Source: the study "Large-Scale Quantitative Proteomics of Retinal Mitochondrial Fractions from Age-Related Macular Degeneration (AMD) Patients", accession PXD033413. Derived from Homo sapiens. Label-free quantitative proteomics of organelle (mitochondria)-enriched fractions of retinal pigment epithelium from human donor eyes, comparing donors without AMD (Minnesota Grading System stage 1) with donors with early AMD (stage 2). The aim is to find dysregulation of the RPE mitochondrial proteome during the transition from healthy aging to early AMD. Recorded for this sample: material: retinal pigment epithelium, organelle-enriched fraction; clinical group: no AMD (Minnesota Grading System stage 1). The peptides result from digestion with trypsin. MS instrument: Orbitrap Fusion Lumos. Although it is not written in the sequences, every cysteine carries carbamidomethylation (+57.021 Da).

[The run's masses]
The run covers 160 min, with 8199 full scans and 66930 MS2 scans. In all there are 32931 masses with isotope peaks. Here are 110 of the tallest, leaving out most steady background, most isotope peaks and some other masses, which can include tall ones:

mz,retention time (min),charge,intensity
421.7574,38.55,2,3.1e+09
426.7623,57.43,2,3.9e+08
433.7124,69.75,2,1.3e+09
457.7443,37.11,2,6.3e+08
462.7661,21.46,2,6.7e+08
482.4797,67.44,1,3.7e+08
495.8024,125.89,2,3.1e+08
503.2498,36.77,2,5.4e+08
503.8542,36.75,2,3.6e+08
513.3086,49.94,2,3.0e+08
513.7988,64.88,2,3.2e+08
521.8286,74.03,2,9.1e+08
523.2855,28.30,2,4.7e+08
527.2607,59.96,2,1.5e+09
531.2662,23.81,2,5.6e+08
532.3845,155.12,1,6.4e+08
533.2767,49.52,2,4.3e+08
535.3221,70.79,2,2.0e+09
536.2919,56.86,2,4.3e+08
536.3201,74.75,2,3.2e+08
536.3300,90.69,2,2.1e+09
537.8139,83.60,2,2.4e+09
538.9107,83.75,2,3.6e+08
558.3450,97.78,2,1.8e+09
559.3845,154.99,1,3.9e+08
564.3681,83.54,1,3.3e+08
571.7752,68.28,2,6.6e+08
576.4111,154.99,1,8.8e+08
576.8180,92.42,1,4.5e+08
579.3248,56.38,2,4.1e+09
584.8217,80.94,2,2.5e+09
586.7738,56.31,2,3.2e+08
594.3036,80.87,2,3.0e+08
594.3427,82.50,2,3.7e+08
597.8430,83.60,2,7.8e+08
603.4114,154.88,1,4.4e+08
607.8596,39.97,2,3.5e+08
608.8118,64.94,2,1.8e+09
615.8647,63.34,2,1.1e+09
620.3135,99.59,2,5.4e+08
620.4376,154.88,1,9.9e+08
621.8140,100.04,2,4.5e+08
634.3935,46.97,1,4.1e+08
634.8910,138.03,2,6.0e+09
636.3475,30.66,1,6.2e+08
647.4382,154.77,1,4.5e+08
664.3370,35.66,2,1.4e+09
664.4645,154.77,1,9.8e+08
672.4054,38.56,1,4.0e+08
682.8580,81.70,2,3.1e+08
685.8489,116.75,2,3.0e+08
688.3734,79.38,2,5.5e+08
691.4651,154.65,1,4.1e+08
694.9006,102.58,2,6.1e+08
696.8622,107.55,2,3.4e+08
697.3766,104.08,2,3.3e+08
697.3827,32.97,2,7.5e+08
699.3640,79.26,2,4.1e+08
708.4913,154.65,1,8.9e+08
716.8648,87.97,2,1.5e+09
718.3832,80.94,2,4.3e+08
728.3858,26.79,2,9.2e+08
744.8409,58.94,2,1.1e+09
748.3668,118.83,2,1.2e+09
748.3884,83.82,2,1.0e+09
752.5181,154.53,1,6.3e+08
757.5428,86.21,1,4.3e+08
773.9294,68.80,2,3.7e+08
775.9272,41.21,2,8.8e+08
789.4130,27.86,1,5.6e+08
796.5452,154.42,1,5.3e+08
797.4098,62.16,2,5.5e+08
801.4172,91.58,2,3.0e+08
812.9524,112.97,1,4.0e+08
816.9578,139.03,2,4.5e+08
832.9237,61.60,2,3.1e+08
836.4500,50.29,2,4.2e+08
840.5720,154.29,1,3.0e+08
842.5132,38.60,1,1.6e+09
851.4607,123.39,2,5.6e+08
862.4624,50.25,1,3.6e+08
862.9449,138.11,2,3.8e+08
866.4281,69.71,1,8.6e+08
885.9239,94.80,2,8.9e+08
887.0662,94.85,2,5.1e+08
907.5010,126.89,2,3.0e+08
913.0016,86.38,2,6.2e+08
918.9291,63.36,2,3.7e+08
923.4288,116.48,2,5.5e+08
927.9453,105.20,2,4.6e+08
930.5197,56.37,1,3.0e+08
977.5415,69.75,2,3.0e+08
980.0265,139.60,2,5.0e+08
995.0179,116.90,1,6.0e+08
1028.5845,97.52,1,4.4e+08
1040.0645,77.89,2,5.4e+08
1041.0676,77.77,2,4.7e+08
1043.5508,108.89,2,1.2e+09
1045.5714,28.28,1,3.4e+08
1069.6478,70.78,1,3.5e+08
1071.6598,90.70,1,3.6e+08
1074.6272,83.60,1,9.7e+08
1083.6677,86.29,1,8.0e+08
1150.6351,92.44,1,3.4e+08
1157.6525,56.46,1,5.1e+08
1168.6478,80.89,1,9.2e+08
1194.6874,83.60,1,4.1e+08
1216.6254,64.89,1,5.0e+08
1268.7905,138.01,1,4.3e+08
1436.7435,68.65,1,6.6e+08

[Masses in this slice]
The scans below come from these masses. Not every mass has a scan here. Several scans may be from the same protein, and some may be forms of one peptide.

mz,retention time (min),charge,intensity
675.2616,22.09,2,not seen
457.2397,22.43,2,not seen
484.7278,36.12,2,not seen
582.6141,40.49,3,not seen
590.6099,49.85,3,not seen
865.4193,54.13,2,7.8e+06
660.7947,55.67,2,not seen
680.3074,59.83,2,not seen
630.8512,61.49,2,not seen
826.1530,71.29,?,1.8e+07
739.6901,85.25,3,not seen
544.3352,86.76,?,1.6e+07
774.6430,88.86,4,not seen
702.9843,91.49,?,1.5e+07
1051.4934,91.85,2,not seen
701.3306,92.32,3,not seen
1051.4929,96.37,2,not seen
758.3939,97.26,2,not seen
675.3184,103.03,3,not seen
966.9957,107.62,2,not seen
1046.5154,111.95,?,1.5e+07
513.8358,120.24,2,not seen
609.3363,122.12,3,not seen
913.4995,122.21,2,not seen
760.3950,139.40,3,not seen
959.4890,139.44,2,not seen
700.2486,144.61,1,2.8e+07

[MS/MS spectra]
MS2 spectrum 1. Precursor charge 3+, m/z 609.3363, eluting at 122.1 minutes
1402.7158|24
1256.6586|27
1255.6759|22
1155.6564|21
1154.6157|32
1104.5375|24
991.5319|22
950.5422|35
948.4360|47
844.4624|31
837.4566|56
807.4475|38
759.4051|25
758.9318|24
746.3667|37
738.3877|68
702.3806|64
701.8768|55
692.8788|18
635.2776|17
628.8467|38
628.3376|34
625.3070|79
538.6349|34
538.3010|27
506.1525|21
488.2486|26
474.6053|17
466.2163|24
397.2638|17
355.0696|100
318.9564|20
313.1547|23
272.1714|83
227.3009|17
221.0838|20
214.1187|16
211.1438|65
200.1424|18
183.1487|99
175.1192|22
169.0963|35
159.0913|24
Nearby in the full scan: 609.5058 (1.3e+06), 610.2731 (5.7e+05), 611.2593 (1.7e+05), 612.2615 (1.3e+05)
Fragment annotation: 175.1192 is y1, 272.1714 is y2, 488.2486 is y4, 625.3070 is y5, 313.1547 is y5²⁺, 738.3877 is y6, 837.4566 is y7, 950.5422 is y8, 1255.6759 is y11, 628.3376 is y11²⁺, 701.8768 is y12²⁺, 538.3010 is y14³⁺, 214.1187 is b3, 692.8788 is y12-H2O²⁺, 538.6349 is y14³⁺ iso1, 702.3806 is y12²⁺ iso1
Leading candidate: AAAPLFTGFLVLHSEPR (99%)

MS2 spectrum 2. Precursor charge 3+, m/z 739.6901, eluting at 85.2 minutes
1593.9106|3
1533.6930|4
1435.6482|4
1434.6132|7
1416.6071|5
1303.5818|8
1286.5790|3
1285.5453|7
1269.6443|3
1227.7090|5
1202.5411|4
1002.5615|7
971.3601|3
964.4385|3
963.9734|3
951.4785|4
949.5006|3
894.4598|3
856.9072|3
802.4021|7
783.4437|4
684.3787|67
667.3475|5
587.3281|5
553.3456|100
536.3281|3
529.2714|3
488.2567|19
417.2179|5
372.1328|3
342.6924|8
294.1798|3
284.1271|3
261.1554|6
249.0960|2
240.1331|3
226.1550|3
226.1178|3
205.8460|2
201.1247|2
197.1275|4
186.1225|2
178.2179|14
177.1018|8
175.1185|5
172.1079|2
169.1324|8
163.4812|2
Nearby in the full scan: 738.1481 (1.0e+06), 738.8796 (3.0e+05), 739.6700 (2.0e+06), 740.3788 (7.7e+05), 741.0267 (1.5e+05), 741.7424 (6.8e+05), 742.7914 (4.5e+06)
Fragment annotation: 175.1185 is y1, 417.2179 is y4, 488.2567 is y5, 587.3281 is y6, 684.3787 is y7, 342.6924 is y7²⁺, 783.4437 is y8, 1202.5411 is b11, 1303.5818 is b12, 1434.6132 is b13, 1533.6930 is b14, 667.3475 is y7-NH3, 1285.5453 is b12-H2O, 1416.6071 is b13-H2O, 177.1018 is a2, 169.1324 is internal-VP-CO, 197.1275 is internal-VP, 201.1247 is internal-SL
Leading candidate: GFSLELSDHSETMVPVAGQGR (90%)

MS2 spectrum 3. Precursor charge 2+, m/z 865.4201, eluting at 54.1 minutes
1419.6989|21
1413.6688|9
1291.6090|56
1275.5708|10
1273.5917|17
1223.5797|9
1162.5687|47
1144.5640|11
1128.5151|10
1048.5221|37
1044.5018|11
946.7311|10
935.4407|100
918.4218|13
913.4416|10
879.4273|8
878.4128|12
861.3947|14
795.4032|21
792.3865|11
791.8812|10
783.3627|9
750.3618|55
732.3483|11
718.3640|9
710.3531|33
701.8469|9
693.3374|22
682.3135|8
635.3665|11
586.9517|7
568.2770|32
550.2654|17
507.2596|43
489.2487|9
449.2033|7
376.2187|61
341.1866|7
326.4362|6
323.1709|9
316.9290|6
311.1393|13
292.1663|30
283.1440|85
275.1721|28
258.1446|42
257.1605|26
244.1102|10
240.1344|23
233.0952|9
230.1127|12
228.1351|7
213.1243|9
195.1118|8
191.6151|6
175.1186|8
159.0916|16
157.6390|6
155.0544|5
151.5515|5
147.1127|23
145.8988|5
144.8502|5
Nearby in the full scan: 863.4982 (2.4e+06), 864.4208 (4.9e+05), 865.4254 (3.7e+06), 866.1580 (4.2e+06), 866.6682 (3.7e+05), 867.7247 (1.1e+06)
Fragment annotation: 147.1127 is y1, 275.1721 is y2, 376.2187 is y3, 507.2596 is y4, 693.3374 is y5, 750.3618 is y6, 878.4128 is y7, 935.4407 is y8, 1048.5221 is y9, 1162.5687 is y10, 1291.6090 is y11, 1419.6989 is y12, 710.3531 is y12²⁺, 791.8812 is y13²⁺, 311.1393 is b2, 568.2770 is b4, 682.3135 is b5, 795.4032 is b6, 1223.5797 is b10, 257.1605 is y2-H2O, 258.1446 is y2-NH3, 489.2487 is y4-H2O, 732.3483 is y6-H2O, 861.3947 is y7-NH3, 918.4218 is y8-NH3, 1144.5640 is y10-H2O, 1273.5917 is y11-H2O, 701.8469 is y12-NH3²⁺, 550.2654 is b4-H2O, 783.3627 is b13-H2O²⁺, 283.1440 is a2, 228.1351 is internal-NL, 230.1127 is internal-TQ, 233.0952 is internal-MT, 244.1102 is internal-GW, 292.1663 is internal-YK, 159.0916 is imm(W), 792.3865 is y13²⁺ iso1
Leading candidate: FYKENLGQGWMTQK (99%)

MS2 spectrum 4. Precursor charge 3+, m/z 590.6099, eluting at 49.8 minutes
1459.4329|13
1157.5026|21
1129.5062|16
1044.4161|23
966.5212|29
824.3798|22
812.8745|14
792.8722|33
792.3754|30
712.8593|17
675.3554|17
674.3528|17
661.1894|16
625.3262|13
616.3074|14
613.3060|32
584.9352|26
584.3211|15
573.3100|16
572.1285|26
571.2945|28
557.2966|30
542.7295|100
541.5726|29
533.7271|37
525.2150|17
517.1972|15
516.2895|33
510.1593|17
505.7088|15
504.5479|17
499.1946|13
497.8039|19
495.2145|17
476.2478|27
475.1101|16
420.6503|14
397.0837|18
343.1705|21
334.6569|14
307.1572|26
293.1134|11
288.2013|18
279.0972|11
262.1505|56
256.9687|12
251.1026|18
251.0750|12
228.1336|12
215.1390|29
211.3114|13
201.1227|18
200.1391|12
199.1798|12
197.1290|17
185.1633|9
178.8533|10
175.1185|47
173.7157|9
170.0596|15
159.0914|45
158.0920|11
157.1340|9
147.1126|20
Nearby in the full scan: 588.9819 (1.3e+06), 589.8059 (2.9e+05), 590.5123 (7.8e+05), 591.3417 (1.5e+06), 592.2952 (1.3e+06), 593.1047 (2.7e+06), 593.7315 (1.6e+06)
Fragment annotation: 175.1185 is y1, 262.1505 is y2, 476.2478 is y4, 613.3060 is y5, 307.1572 is y5²⁺, 792.3754 is y12²⁺, 1044.4161 is b7, 1157.5026 is b8, 158.0920 is y1-NH3, 584.9352 is parent-NH3³⁺, 159.0914 is imm(W), 792.8722 is y12²⁺ iso1
Leading candidate: WCERPEWIHVDSR (99%)

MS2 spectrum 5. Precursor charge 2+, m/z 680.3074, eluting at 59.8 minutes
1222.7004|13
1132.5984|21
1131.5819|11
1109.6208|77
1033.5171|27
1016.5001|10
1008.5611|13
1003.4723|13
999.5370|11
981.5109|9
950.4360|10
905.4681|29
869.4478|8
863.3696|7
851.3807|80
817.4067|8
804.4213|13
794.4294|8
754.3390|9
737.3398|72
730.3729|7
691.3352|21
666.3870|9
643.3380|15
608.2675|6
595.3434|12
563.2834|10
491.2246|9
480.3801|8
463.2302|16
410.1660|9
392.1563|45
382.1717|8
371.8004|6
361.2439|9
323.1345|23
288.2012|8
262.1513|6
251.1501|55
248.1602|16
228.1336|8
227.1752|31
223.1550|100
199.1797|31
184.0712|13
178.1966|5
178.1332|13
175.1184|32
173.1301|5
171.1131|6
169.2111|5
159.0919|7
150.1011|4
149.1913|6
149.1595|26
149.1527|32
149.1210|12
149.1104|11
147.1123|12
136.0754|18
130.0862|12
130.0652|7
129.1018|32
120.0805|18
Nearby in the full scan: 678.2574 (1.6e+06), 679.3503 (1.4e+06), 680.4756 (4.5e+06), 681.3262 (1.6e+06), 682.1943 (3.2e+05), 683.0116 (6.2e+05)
Fragment annotation: 175.1184 is y1, 262.1513 is y2, 737.3398 is y6, 851.3807 is y7, 323.1345 is b3, 410.1660 is b4, 463.2302 is y4-NH3, 392.1563 is b4-H2O, 491.2246 is b5-H2O, 382.1717 is a4, 120.0805 is imm(F)
Leading candidate: (-17.03)-QPNSVNPCAFSR (99%)
Looks chimeric with: HITTLQASFLTK (2+), giving 147.1123 is y1, 248.1602 is y2, 251.1501 is b2, 361.2439 is y3, 595.3434 is y5, 1109.6208 is y10, 1222.7004 is y11

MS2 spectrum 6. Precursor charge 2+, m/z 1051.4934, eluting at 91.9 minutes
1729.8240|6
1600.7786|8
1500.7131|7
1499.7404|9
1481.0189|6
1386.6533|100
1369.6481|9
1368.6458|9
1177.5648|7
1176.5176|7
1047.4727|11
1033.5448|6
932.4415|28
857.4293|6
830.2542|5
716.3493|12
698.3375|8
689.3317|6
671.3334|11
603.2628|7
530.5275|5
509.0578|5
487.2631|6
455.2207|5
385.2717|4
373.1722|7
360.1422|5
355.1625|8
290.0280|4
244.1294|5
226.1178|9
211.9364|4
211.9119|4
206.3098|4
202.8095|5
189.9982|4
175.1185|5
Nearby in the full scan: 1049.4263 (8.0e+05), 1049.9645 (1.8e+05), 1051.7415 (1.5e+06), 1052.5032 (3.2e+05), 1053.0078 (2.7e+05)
Fragment annotation: 175.1185 is y1, 487.2631 is y5, 689.3317 is y6, 932.4415 is y8, 1047.4727 is y9, 1176.5176 is y10, 1386.6533 is y12, 1499.7404 is y13, 1600.7786 is y14, 1729.8240 is y15, 244.1294 is b2, 373.1722 is b3, 603.2628 is b5, 716.3493 is b6, 671.3334 is y6-H2O, 1368.6458 is y12-H2O, 226.1178 is b2-H2O, 355.1625 is b3-H2O, 698.3375 is b6-H2O, 360.1422 is internal-EET, 1369.6481 is y12-H2O iso1
Leading candidate: DKEETLPLEDGWW(+15.99)GPGTR (60%); DKEETLPLEDGW(+15.99)WGPGTR (5%); DKEETLPLEDGWWGP(+15.99)GTR (5%)

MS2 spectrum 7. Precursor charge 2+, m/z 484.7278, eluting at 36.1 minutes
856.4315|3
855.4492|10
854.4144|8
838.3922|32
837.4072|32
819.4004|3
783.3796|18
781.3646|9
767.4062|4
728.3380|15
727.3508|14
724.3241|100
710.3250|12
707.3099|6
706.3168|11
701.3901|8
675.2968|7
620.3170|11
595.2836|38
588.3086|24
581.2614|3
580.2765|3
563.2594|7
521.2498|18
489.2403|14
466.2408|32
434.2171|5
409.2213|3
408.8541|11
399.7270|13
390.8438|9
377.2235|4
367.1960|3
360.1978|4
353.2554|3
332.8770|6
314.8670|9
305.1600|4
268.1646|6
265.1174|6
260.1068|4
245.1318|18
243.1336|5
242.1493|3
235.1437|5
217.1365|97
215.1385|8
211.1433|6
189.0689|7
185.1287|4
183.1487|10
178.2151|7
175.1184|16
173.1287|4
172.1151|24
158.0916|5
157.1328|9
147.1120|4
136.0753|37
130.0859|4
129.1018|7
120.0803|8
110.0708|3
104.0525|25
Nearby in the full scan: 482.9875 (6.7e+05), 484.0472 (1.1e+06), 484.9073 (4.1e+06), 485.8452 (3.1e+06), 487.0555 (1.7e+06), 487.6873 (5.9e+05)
Fragment annotation: 175.1184 is y1, 409.2213 is y3, 466.2408 is y4, 595.2836 is y5, 724.3241 is y6, 837.4072 is y7, 245.1318 is b2, 158.0916 is y1-NH3, 305.1600 is y2-NH3, 706.3168 is y6-H2O, 707.3099 is y6-NH3, 819.4004 is y7-H2O, 217.1365 is a2, 215.1385 is internal-LE-CO, 243.1336 is internal-LE, 104.0525 is imm(M), 120.0803 is imm(F)
Leading candidate: MLEEGSFR (99%)
Looks chimeric with: LAYVSCVR (2+), giving 185.1287 is b2, 434.2171 is y3, 521.2498 is y4, 620.3170 is y5, 783.3796 is y6, 854.4144 is y7

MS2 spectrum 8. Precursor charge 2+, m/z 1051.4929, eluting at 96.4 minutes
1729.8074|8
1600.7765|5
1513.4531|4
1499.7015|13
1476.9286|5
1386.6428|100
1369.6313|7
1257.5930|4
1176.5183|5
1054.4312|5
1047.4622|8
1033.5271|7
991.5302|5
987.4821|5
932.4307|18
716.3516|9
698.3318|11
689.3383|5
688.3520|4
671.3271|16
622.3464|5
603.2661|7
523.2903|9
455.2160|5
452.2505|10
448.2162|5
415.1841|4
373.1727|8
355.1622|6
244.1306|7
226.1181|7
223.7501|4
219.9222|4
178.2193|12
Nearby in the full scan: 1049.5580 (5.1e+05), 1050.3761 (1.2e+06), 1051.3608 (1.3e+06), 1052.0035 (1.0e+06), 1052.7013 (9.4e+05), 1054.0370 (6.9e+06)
Fragment annotation: 689.3383 is y6, 932.4307 is y8, 1047.4622 is y9, 1176.5183 is y10, 1386.6428 is y12, 1499.7015 is y13, 1600.7765 is y14, 1729.8074 is y15, 244.1306 is b2, 373.1727 is b3, 603.2661 is b5, 716.3516 is b6, 671.3271 is y6-H2O, 1369.6313 is y12-NH3, 226.1181 is b2-H2O, 355.1622 is b3-H2O, 698.3318 is b6-H2O, 688.3520 is a6, 415.1841 is internal-LEDG, 455.2160 is internal-PLED
Leading candidate: DKEETLPLEDGWWGP(+15.99)GTR (50%); DKEETLPLEDGWW(+15.99)GPGTR (20%)

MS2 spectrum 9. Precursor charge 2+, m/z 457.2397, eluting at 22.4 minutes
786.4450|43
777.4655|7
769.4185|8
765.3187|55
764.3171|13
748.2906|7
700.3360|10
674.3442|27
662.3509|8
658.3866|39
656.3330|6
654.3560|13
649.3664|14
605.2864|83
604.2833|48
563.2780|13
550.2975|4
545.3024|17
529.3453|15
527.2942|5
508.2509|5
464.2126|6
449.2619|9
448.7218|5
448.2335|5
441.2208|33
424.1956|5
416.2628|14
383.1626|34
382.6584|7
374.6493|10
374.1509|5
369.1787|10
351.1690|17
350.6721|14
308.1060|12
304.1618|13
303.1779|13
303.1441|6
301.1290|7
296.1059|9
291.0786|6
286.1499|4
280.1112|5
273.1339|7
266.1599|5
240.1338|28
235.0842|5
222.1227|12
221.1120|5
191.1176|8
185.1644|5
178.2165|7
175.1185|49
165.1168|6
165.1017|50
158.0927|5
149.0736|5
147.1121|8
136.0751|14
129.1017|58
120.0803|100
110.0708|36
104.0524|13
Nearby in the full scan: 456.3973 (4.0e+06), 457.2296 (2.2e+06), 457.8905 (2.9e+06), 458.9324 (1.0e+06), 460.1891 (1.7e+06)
Fragment annotation: 175.1185 is y1, 303.1779 is y2, 416.2628 is y3, 545.3024 is y4, 674.3442 is y5, 240.1338 is b2, 369.1787 is b3, 158.0927 is y1-NH3, 286.1499 is y2-NH3, 527.2942 is y4-H2O, 656.3330 is y5-H2O, 222.1227 is b2-H2O, 351.1690 is b3-H2O, 448.2335 is parent-H2O²⁺, 448.7218 is parent-NH3²⁺
Leading candidate: (-17.03)-QKEELQR (99%)

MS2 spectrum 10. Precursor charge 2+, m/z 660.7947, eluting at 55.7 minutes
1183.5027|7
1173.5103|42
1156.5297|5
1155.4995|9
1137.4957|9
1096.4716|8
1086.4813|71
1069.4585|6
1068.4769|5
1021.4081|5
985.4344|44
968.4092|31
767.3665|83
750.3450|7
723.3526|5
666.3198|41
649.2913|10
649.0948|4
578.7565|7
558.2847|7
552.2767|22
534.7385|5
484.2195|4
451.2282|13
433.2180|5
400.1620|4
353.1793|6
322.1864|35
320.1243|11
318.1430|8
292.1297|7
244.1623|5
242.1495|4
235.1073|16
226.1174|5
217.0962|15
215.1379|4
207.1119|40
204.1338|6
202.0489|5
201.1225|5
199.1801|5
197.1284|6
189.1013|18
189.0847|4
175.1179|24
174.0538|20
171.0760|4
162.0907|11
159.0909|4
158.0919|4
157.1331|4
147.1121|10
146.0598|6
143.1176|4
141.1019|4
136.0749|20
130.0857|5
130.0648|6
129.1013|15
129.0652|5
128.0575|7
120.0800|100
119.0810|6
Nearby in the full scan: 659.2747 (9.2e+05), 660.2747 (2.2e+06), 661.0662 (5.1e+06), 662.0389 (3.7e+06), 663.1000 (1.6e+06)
Fragment annotation: 175.1179 is y1, 322.1864 is y2, 451.2282 is y3, 552.2767 is y4, 666.3198 is y5, 767.3665 is y6, 985.4344 is y7, 1086.4813 is y8, 1173.5103 is y9, 235.1073 is b2, 158.0919 is y1-NH3, 433.2180 is y3-H2O, 649.2913 is y5-NH3, 750.3450 is y6-NH3, 968.4092 is y7-NH3, 484.2195 is y7-H2O²⁺, 1068.4769 is y8-H2O, 1069.4585 is y8-NH3, 534.7385 is y8-H2O²⁺, 1155.4995 is y9-H2O, 217.0962 is b2-H2O, 318.1430 is b3-H2O, 207.1119 is a2, 171.0760 is internal-ST-H2O, 189.0847 is internal-ST, 292.1297 is internal-TW(+31.99)-CO, 320.1243 is internal-TW(+31.99), 120.0800 is imm(F), 159.0909 is imm(W)
Leading candidate: FSTW(+31.99)TNTEFR (90%)

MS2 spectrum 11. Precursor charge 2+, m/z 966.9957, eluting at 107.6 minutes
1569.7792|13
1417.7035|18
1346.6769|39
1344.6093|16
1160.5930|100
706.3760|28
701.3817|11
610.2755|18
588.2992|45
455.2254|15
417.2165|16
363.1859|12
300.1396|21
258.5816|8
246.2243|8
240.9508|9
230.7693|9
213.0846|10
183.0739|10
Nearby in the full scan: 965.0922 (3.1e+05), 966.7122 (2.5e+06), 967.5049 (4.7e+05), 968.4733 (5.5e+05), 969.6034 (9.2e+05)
Fragment annotation: 706.3760 is y6, 1160.5930 is y11, 1346.6769 is y12, 1417.7035 is y13, 417.2165 is b4, 300.1396 is b3-H2O, 455.2254 is internal-PGATQ
Leading candidate: MSVVVAWPGATQPEAYVK (90%)

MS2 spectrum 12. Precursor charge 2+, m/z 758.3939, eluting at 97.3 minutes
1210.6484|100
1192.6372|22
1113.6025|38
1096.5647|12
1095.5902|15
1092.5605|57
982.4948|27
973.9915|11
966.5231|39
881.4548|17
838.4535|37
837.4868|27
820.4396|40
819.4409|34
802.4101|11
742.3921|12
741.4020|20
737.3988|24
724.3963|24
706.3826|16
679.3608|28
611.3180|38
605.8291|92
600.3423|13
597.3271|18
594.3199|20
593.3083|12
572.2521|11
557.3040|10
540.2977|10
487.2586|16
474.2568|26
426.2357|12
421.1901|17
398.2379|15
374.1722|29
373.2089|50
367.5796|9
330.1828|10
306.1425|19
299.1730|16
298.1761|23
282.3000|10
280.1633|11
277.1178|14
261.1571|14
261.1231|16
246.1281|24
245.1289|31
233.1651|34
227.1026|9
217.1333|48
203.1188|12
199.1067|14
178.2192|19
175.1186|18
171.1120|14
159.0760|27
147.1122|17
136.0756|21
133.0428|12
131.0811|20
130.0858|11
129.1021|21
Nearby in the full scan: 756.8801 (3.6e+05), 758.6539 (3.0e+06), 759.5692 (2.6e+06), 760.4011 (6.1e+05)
Fragment annotation: 147.1122 is y1, 373.2089 is y3, 474.2568 is y4, 611.3180 is y5, 724.3963 is y6, 837.4868 is y7, 966.5231 is y8, 1113.6025 is y9, 557.3040 is y9²⁺, 1210.6484 is y10, 605.8291 is y10²⁺, 679.3608 is y11²⁺, 159.0760 is b2, 306.1425 is b3, 129.1021 is y1-H2O, 130.0858 is y1-NH3, 593.3083 is y5-H2O, 706.3826 is y6-H2O, 1095.5902 is y9-H2O, 1096.5647 is y9-NH3, 1192.6372 is y10-H2O, 131.0811 is a2, 171.1120 is internal-TP-CO, 199.1067 is internal-TP, 217.1333 is internal-FP-CO, 227.1026 is internal-PE, 245.1289 is internal-FP, 277.1178 is internal-FE, 374.1722 is internal-PFE, 487.2586 is internal-PFEL, 600.3423 is internal-PFELL, 737.3988 is internal-PFELLH
Leading candidate: SAFPFELLHTPEK (99%)

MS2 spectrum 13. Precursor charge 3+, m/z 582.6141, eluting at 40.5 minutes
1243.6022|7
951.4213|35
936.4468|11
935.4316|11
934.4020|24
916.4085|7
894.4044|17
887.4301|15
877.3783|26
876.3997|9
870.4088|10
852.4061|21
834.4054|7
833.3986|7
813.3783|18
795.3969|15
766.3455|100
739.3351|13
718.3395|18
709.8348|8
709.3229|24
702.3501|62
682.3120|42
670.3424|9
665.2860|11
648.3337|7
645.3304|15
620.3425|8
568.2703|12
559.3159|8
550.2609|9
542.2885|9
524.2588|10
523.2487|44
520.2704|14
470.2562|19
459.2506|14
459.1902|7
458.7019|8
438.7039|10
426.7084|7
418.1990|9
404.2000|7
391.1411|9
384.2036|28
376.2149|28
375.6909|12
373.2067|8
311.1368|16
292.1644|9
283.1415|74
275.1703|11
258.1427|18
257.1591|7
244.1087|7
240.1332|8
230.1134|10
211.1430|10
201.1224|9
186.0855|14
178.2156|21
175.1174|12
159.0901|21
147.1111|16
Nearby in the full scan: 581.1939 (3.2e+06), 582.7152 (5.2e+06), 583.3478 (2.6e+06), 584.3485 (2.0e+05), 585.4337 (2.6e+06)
Relative to scan 3, this peptide measures about 15.99 Da heavier. Recurring here: that scan's b2, b4, b5, b6, y1, y2 and y3. Moved by the same mass: that scan's y4 to 523.2487, y5 to 709.3229, y6 to 766.3455, y7 to 894.4044, y8 to 951.4213.
Fragment annotation: 147.1111 is y1, 275.1703 is y2, 376.2149 is y3, 523.2487 is y4, 709.3229 is y5, 766.3455 is y6, 894.4044 is y7, 951.4213 is y8, 718.3395 is y12²⁺, 311.1368 is b2, 568.2703 is b4, 682.3120 is b5, 795.3969 is b6, 852.4061 is b7, 426.7084 is b7²⁺, 257.1591 is y2-H2O, 258.1427 is y2-NH3, 459.2506 is y4-CH4SO, 645.3304 is y5-CH4SO, 702.3501 is y6-CH4SO, 876.3997 is y7-H2O, 877.3783 is y7-NH3, 438.7039 is y7-H2O²⁺, 887.4301 is y8-CH4SO, 934.4020 is y8-NH3, 709.8348 is y12-NH3²⁺, 550.2609 is b4-H2O, 665.2860 is b5-NH3, 834.4054 is b7-H2O, 418.1990 is b7-NH3²⁺, 283.1415 is a2, 186.0855 is internal-GQ, 230.1134 is internal-TQ, 292.1644 is internal-YK, 391.1411 is internal-GWM(+15.99), 159.0901 is imm(W)
Leading candidate: FYKENLGQGWM(+15.99)TQK (99%)

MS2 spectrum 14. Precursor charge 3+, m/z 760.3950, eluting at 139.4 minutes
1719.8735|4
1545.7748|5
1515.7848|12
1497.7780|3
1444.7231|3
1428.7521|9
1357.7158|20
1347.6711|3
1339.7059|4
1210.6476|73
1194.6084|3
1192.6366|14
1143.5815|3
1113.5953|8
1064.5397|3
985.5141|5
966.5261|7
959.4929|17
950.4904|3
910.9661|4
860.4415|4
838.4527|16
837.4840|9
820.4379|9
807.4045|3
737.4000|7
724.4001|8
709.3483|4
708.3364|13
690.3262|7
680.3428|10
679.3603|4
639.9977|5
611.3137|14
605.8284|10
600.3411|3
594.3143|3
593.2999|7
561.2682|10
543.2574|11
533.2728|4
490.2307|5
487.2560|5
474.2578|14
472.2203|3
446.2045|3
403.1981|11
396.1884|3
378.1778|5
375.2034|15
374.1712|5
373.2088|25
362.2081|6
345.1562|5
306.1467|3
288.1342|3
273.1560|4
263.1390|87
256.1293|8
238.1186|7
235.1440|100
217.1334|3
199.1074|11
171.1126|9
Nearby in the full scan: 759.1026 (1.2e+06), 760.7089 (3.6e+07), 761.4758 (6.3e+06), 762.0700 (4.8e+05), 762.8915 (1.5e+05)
Relative to scan 12, this peptide measures about 763.39 Da heavier. The peaks in common include scan 12's y5, y6, y7, y8, y9, y10, y10²⁺ and y11²⁺.
Fragment annotation: 373.2088 is y3, 474.2578 is y4, 611.3137 is y5, 724.4001 is y6, 837.4840 is y7, 966.5261 is y8, 1113.5953 is y9, 1210.6476 is y10, 605.8284 is y10²⁺, 1357.7158 is y11, 679.3603 is y11²⁺, 1428.7521 is y12, 1515.7848 is y13, 1719.8735 is y15, 860.4415 is y15²⁺, 910.9661 is y16²⁺, 959.4929 is y17²⁺, 639.9977 is y17³⁺, 263.1390 is b2, 362.2081 is b3, 593.2999 is y5-H2O, 1192.6366 is y10-H2O, 1339.7059 is y11-H2O, 1497.7780 is y13-H2O, 950.4904 is y17-H2O²⁺, 235.1440 is a2, 171.1126 is internal-PT-CO, 199.1074 is internal-PT, 238.1186 is internal-PTG-H2O, 256.1293 is internal-PTG, 288.1342 is internal-TGF-H2O, 306.1467 is internal-TGF, 374.1712 is internal-PFE, 403.1981 is internal-PTGF, 487.2560 is internal-PFEL, 490.2307 is internal-PTGFS, 561.2682 is internal-PTGFSA, 600.3411 is internal-PFELL, 737.4000 is internal-PFELLH
Leading candidate: VYVPTGFSAFPFELLHTPEK (99%)

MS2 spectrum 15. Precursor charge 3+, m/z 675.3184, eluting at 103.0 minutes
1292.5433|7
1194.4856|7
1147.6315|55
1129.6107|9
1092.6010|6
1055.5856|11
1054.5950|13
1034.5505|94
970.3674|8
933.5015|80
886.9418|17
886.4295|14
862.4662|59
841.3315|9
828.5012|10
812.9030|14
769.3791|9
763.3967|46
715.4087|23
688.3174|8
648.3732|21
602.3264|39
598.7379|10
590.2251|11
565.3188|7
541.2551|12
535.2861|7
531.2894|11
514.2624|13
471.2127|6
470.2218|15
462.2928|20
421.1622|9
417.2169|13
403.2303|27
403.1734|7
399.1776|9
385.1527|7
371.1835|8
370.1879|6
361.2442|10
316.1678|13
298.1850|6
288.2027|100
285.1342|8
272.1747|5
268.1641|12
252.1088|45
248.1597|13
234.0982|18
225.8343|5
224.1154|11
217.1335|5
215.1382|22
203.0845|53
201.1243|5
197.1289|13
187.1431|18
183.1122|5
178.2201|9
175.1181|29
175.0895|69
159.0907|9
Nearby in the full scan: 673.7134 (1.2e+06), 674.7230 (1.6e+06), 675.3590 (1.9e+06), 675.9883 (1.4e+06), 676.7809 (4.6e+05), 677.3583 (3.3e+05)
Fragment annotation: 175.1181 is y1, 288.2027 is y2, 403.2303 is y3, 531.2894 is y4, 602.3264 is y5, 715.4087 is y6, 828.5012 is y7, 1054.5950 is y9, 886.9418 is y15²⁺, 252.1088 is b3, 399.1776 is b4, 470.2218 is b5, 541.2551 is b6, 688.3174 is b7, 841.3315 is b8, 421.1622 is b8²⁺, 970.3674 is b9, 598.7379 is b11²⁺, 514.2624 is y4-NH3, 234.0982 is b3-H2O, 224.1154 is a3, 371.1835 is a4
Leading candidate: GGHFAAFEEPELLAQDIR plus an aluminium ion in place of three protons (+23.958 Da), site not determined (90%)

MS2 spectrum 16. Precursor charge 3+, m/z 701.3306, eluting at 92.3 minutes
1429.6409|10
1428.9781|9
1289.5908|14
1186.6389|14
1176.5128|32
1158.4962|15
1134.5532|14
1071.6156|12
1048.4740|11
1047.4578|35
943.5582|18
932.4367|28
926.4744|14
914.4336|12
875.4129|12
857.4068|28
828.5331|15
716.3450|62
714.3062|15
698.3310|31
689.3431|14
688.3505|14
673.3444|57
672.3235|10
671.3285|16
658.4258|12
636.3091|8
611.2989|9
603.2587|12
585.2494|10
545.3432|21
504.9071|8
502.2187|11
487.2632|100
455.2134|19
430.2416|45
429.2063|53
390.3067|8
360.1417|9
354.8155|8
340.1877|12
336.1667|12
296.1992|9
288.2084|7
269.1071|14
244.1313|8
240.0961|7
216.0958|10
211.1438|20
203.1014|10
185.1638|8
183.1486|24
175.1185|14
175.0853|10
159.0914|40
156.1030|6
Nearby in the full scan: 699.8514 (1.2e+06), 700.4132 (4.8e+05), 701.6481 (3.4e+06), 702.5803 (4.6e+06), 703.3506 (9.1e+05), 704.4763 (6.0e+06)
Fragment annotation: 175.1185 is y1, 430.2416 is y4, 487.2632 is y5, 673.3444 is y6, 875.4129 is y7, 932.4367 is y8, 1047.4578 is y9, 1176.5128 is y10, 1289.5908 is y11, 244.1313 is b2, 502.2187 is b4, 603.2587 is b5, 716.3450 is b6, 926.4744 is b8, 1429.6409 is b12, 857.4068 is y7-H2O, 429.2063 is y7-H2O²⁺, 914.4336 is y8-H2O, 1158.4962 is y10-H2O, 585.2494 is b5-H2O, 698.3310 is b6-H2O, 688.3505 is a6, 183.1486 is internal-LP-CO, 211.1438 is internal-LP, 340.1877 is internal-PLE, 360.1417 is internal-EET, 455.2134 is internal-PLED, 714.3062 is internal-PLEDGW(+15.99), 159.0914 is imm(W)
Leading candidate: DKEETLPLEDGW(+15.99)WGPGTR (70%)

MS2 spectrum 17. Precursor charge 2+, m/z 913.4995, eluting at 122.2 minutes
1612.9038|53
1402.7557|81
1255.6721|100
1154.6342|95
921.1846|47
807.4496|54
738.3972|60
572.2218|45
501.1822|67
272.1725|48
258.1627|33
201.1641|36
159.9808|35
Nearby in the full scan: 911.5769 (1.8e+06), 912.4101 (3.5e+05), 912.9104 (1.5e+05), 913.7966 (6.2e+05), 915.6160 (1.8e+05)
Same neutral mass as scan 1, in a different charge state and at about the same time. Recurring here: that scan's y2, y6 and y11.
Fragment annotation: 272.1725 is y2, 738.3972 is y6, 1154.6342 is y10, 1255.6721 is y11, 1402.7557 is y12, 1612.9038 is y14
Leading candidate: AAAPLFTGFLVLHSEPR (90%)

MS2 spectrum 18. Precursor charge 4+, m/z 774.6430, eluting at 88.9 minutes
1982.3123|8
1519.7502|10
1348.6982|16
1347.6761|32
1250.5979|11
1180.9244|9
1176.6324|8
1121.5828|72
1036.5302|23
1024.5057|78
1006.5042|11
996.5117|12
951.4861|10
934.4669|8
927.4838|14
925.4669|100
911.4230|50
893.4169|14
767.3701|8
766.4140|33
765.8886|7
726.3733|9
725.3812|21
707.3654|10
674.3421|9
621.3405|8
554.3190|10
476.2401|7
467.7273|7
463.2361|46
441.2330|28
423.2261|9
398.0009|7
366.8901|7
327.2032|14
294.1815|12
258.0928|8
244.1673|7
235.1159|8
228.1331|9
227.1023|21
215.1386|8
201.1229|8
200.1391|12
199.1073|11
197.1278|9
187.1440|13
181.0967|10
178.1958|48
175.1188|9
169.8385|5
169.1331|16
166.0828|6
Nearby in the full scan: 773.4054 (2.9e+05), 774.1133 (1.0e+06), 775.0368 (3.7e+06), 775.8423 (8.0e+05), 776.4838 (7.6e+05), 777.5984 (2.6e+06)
Fragment annotation: 175.1188 is y1, 925.4669 is y8, 463.2361 is y8²⁺, 1121.5828 is y10, 1347.6761 is y12, 674.3421 is y12²⁺, 767.3701 is b7, 911.4230 is b9, 1024.5057 is b10, 1036.5302 is b20²⁺, 893.4169 is b9-H2O, 1006.5042 is b10-H2O, 996.5117 is a10, 169.1331 is internal-PV-CO, 181.0967 is internal-PT-H2O, 187.1440 is internal-TL-CO, 197.1278 is internal-PV, 199.1073 is internal-PT, 201.1229 is internal-SL, 215.1386 is internal-TL, 227.1023 is internal-PE, 258.0928 is internal-PC, 294.1815 is internal-PVP, 423.2261 is internal-PEPV, 441.2330 is internal-PTLE, 554.3190 is internal-PTLEI
Leading candidate: HSLQSVDSGIPTLEIGNPEPVPCSAVHVR (90%)

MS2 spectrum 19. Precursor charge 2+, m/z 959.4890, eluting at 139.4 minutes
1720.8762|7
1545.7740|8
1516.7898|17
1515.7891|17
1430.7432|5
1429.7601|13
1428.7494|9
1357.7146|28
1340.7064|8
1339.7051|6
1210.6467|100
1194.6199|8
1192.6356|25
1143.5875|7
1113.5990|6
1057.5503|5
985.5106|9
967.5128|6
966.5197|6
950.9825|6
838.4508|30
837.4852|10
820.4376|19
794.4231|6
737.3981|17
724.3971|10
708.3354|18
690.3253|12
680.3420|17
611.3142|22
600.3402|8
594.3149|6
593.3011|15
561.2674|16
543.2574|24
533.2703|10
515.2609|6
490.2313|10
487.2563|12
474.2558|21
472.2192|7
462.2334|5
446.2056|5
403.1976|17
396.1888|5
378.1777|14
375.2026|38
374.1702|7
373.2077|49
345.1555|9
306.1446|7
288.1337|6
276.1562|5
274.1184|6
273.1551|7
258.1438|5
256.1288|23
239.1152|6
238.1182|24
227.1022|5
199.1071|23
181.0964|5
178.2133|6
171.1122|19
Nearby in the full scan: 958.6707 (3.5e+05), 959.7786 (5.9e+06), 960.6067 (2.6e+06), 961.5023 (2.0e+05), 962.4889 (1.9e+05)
Against scan 14, the neutral mass is about 361.20 Da lighter. Recurring here: that scan's y6, y7, y8, y9, y10, y11, y12 and y13.
Fragment annotation: 276.1562 is y2, 373.2077 is y3, 474.2558 is y4, 611.3142 is y5, 724.3971 is y6, 837.4852 is y7, 966.5197 is y8, 1113.5990 is y9, 1210.6467 is y10, 1357.7146 is y11, 1428.7494 is y12, 1515.7891 is y13, 199.1071 is b2, 256.1288 is b3, 403.1976 is b4, 490.2313 is b5, 561.2674 is b6, 708.3354 is b7, 1545.7740 is b14, 258.1438 is y2-H2O, 593.3011 is y5-H2O, 1192.6356 is y10-H2O, 1339.7051 is y11-H2O, 181.0964 is b2-H2O, 238.1182 is b3-H2O, 472.2192 is b5-H2O, 543.2574 is b6-H2O, 690.3253 is b7-H2O, 171.1122 is a2, 375.2026 is a4, 462.2334 is a5, 533.2703 is a6, 680.3420 is a7, 950.9825 is parent-NH3²⁺, 227.1022 is internal-PE, 239.1152 is internal-HT, 288.1337 is internal-TGF-H2O, 306.1446 is internal-TGF, 374.1702 is internal-PFE, 487.2563 is internal-PFEL, 600.3402 is internal-PFELL, 737.3981 is internal-PFELLH, 1340.7064 is y11-H2O iso1, 1429.7601 is y12 iso1, 1516.7898 is y13 iso1
Leading candidate: PTGFSAFPFELLHTPEK (99%)

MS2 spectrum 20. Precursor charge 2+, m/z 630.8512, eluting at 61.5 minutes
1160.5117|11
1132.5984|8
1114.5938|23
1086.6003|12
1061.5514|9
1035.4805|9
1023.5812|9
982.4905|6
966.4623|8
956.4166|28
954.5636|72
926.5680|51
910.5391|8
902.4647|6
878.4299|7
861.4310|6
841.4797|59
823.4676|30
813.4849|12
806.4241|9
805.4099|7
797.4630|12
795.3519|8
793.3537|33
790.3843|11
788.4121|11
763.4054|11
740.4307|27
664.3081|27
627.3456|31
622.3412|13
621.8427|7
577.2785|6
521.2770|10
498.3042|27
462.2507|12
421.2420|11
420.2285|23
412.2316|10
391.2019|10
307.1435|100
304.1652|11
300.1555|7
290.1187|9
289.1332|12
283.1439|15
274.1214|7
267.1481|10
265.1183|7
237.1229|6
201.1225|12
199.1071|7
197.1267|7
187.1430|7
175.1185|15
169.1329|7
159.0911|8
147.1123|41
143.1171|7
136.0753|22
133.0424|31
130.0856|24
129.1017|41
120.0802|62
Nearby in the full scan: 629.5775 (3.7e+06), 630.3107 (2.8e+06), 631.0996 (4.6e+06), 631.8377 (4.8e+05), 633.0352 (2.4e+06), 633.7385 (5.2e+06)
Fragment annotation: 147.1123 is y1, 307.1435 is y2, 420.2285 is y3, 521.2770 is y4, 763.4054 is y6, 878.4299 is y7, 498.3042 is b4, 627.3456 is b5, 740.4307 is b6, 841.4797 is b7, 421.2420 is b7²⁺, 954.5636 is b8, 1114.5938 is b9, 129.1017 is y1-H2O, 130.0856 is y1-NH3, 289.1332 is y2-H2O, 290.1187 is y2-NH3, 823.4676 is b7-H2O, 813.4849 is a7, 926.5680 is a8, 1086.6003 is a9, 621.8427 is parent-H2O²⁺, 622.3412 is parent-NH3²⁺, 274.1214 is internal-LC, 133.0424 is imm(C(cam))
Leading candidate: RILDELTLCK (99%)

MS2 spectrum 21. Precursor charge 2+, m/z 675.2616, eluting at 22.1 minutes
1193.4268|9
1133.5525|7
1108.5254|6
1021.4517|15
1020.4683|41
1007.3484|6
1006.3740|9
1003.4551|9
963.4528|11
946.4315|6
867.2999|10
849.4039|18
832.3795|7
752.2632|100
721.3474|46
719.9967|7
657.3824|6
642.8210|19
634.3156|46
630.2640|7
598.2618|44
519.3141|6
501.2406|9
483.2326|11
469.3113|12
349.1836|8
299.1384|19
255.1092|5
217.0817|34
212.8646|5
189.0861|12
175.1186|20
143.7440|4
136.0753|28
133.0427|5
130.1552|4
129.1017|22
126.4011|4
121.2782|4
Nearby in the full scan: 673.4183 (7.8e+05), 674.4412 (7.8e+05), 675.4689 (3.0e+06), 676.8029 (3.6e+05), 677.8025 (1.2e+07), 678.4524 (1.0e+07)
Fragment annotation: 175.1186 is y1, 752.2632 is y5, 867.2999 is y6, 483.2326 is b3, 598.2618 is b4, 1006.3740 is y7-NH3, 299.1384 is a2, 133.0427 is imm(C(cam)), 136.0753 is imm(Y)
Leading candidate: YYRDPCCCR (50%)

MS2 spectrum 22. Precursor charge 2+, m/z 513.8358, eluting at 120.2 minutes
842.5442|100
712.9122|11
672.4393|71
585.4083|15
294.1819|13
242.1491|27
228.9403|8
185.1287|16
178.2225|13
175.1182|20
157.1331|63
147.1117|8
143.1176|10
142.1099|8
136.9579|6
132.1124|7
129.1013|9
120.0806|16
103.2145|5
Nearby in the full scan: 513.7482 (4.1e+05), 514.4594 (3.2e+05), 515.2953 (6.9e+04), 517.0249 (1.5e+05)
Fragment annotation: 175.1182 is y1, 585.4083 is y5, 672.4393 is y6, 842.5442 is y8, 185.1287 is b2, 242.1491 is b3, 157.1331 is a2
Leading candidate: ALGLSALLLR (99%)

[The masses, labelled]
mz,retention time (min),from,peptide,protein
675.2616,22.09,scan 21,YYRDPCCCR (uncertain),-
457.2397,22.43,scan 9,(-17.03)-QKEELQR,NUCB2
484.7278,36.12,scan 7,MLEEGSFR,DERL2 (or a close relative)
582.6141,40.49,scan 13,FYKENLGQGWM(+15.99)TQK,EPHX1
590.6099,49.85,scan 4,WCERPEWIHVDSR,G6PC3
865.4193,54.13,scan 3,FYKENLGQGWMTQK,EPHX1
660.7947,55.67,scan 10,FSTW(+31.99)TNTEFR,EPHX1
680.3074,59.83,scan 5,(-17.03)-QPNSVNPCAFSR,LRP2
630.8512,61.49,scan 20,RILDELTLCK,-
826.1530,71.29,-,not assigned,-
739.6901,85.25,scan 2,GFSLELSDHSETMVPVAGQGR,LRP2
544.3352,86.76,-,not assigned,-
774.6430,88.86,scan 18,HSLQSVDSGIPTLEIGNPEPVPCSAVHVR,TBC1D14
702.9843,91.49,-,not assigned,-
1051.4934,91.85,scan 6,DKEETLPLEDGWW(+15.99)GPGTR (uncertain),"EPHX1, if the peptide is right"
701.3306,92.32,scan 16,DKEETLPLEDGW(+15.99)WGPGTR (uncertain),"EPHX1, if the peptide is right"
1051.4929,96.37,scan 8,DKEETLPLEDGWWGP(+15.99)GTR (uncertain),"EPHX1, if the peptide is right"
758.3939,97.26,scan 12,SAFPFELLHTPEK,EPHX1
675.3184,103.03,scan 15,"GGHFAAFEEPELLAQDIR, carrying an aluminium ion in place of three protons (+23.958 Da) at an undetermined site",EPHX1
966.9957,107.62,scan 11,MSVVVAWPGATQPEAYVK,ATP13A2
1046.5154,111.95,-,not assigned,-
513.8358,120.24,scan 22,ALGLSALLLR,MROH1
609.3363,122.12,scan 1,AAAPLFTGFLVLHSEPR,MROH1
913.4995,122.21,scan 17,AAAPLFTGFLVLHSEPR,MROH1
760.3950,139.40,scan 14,VYVPTGFSAFPFELLHTPEK,EPHX1
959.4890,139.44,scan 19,PTGFSAFPFELLHTPEK,EPHX1
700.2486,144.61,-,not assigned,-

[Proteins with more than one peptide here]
- Scans 1, 17 and 22: 2 peptides of Maestro heat-like repeat-containing protein family member 1 (MROH1, Q8NDA8). These scans cover residues 939-948 and 1585-1601 of its 1641 residues.
- Scans 2 and 5: 2 peptides of Low-density lipoprotein receptor-related protein 2 (LRP2, P98164). These scans cover residues 1697-1708 and 2075-2095 of its 4655 residues.
- Scans 3, 10, 12, 13, 14, 15 and 19: 6 peptides of Epoxide hydrolase 1 (EPHX1, P07099). These scans cover residues 329-338, 373-386, 392-411 and 429-446 of its 455 residues. Scans 6, 8 and 16 may belong here too.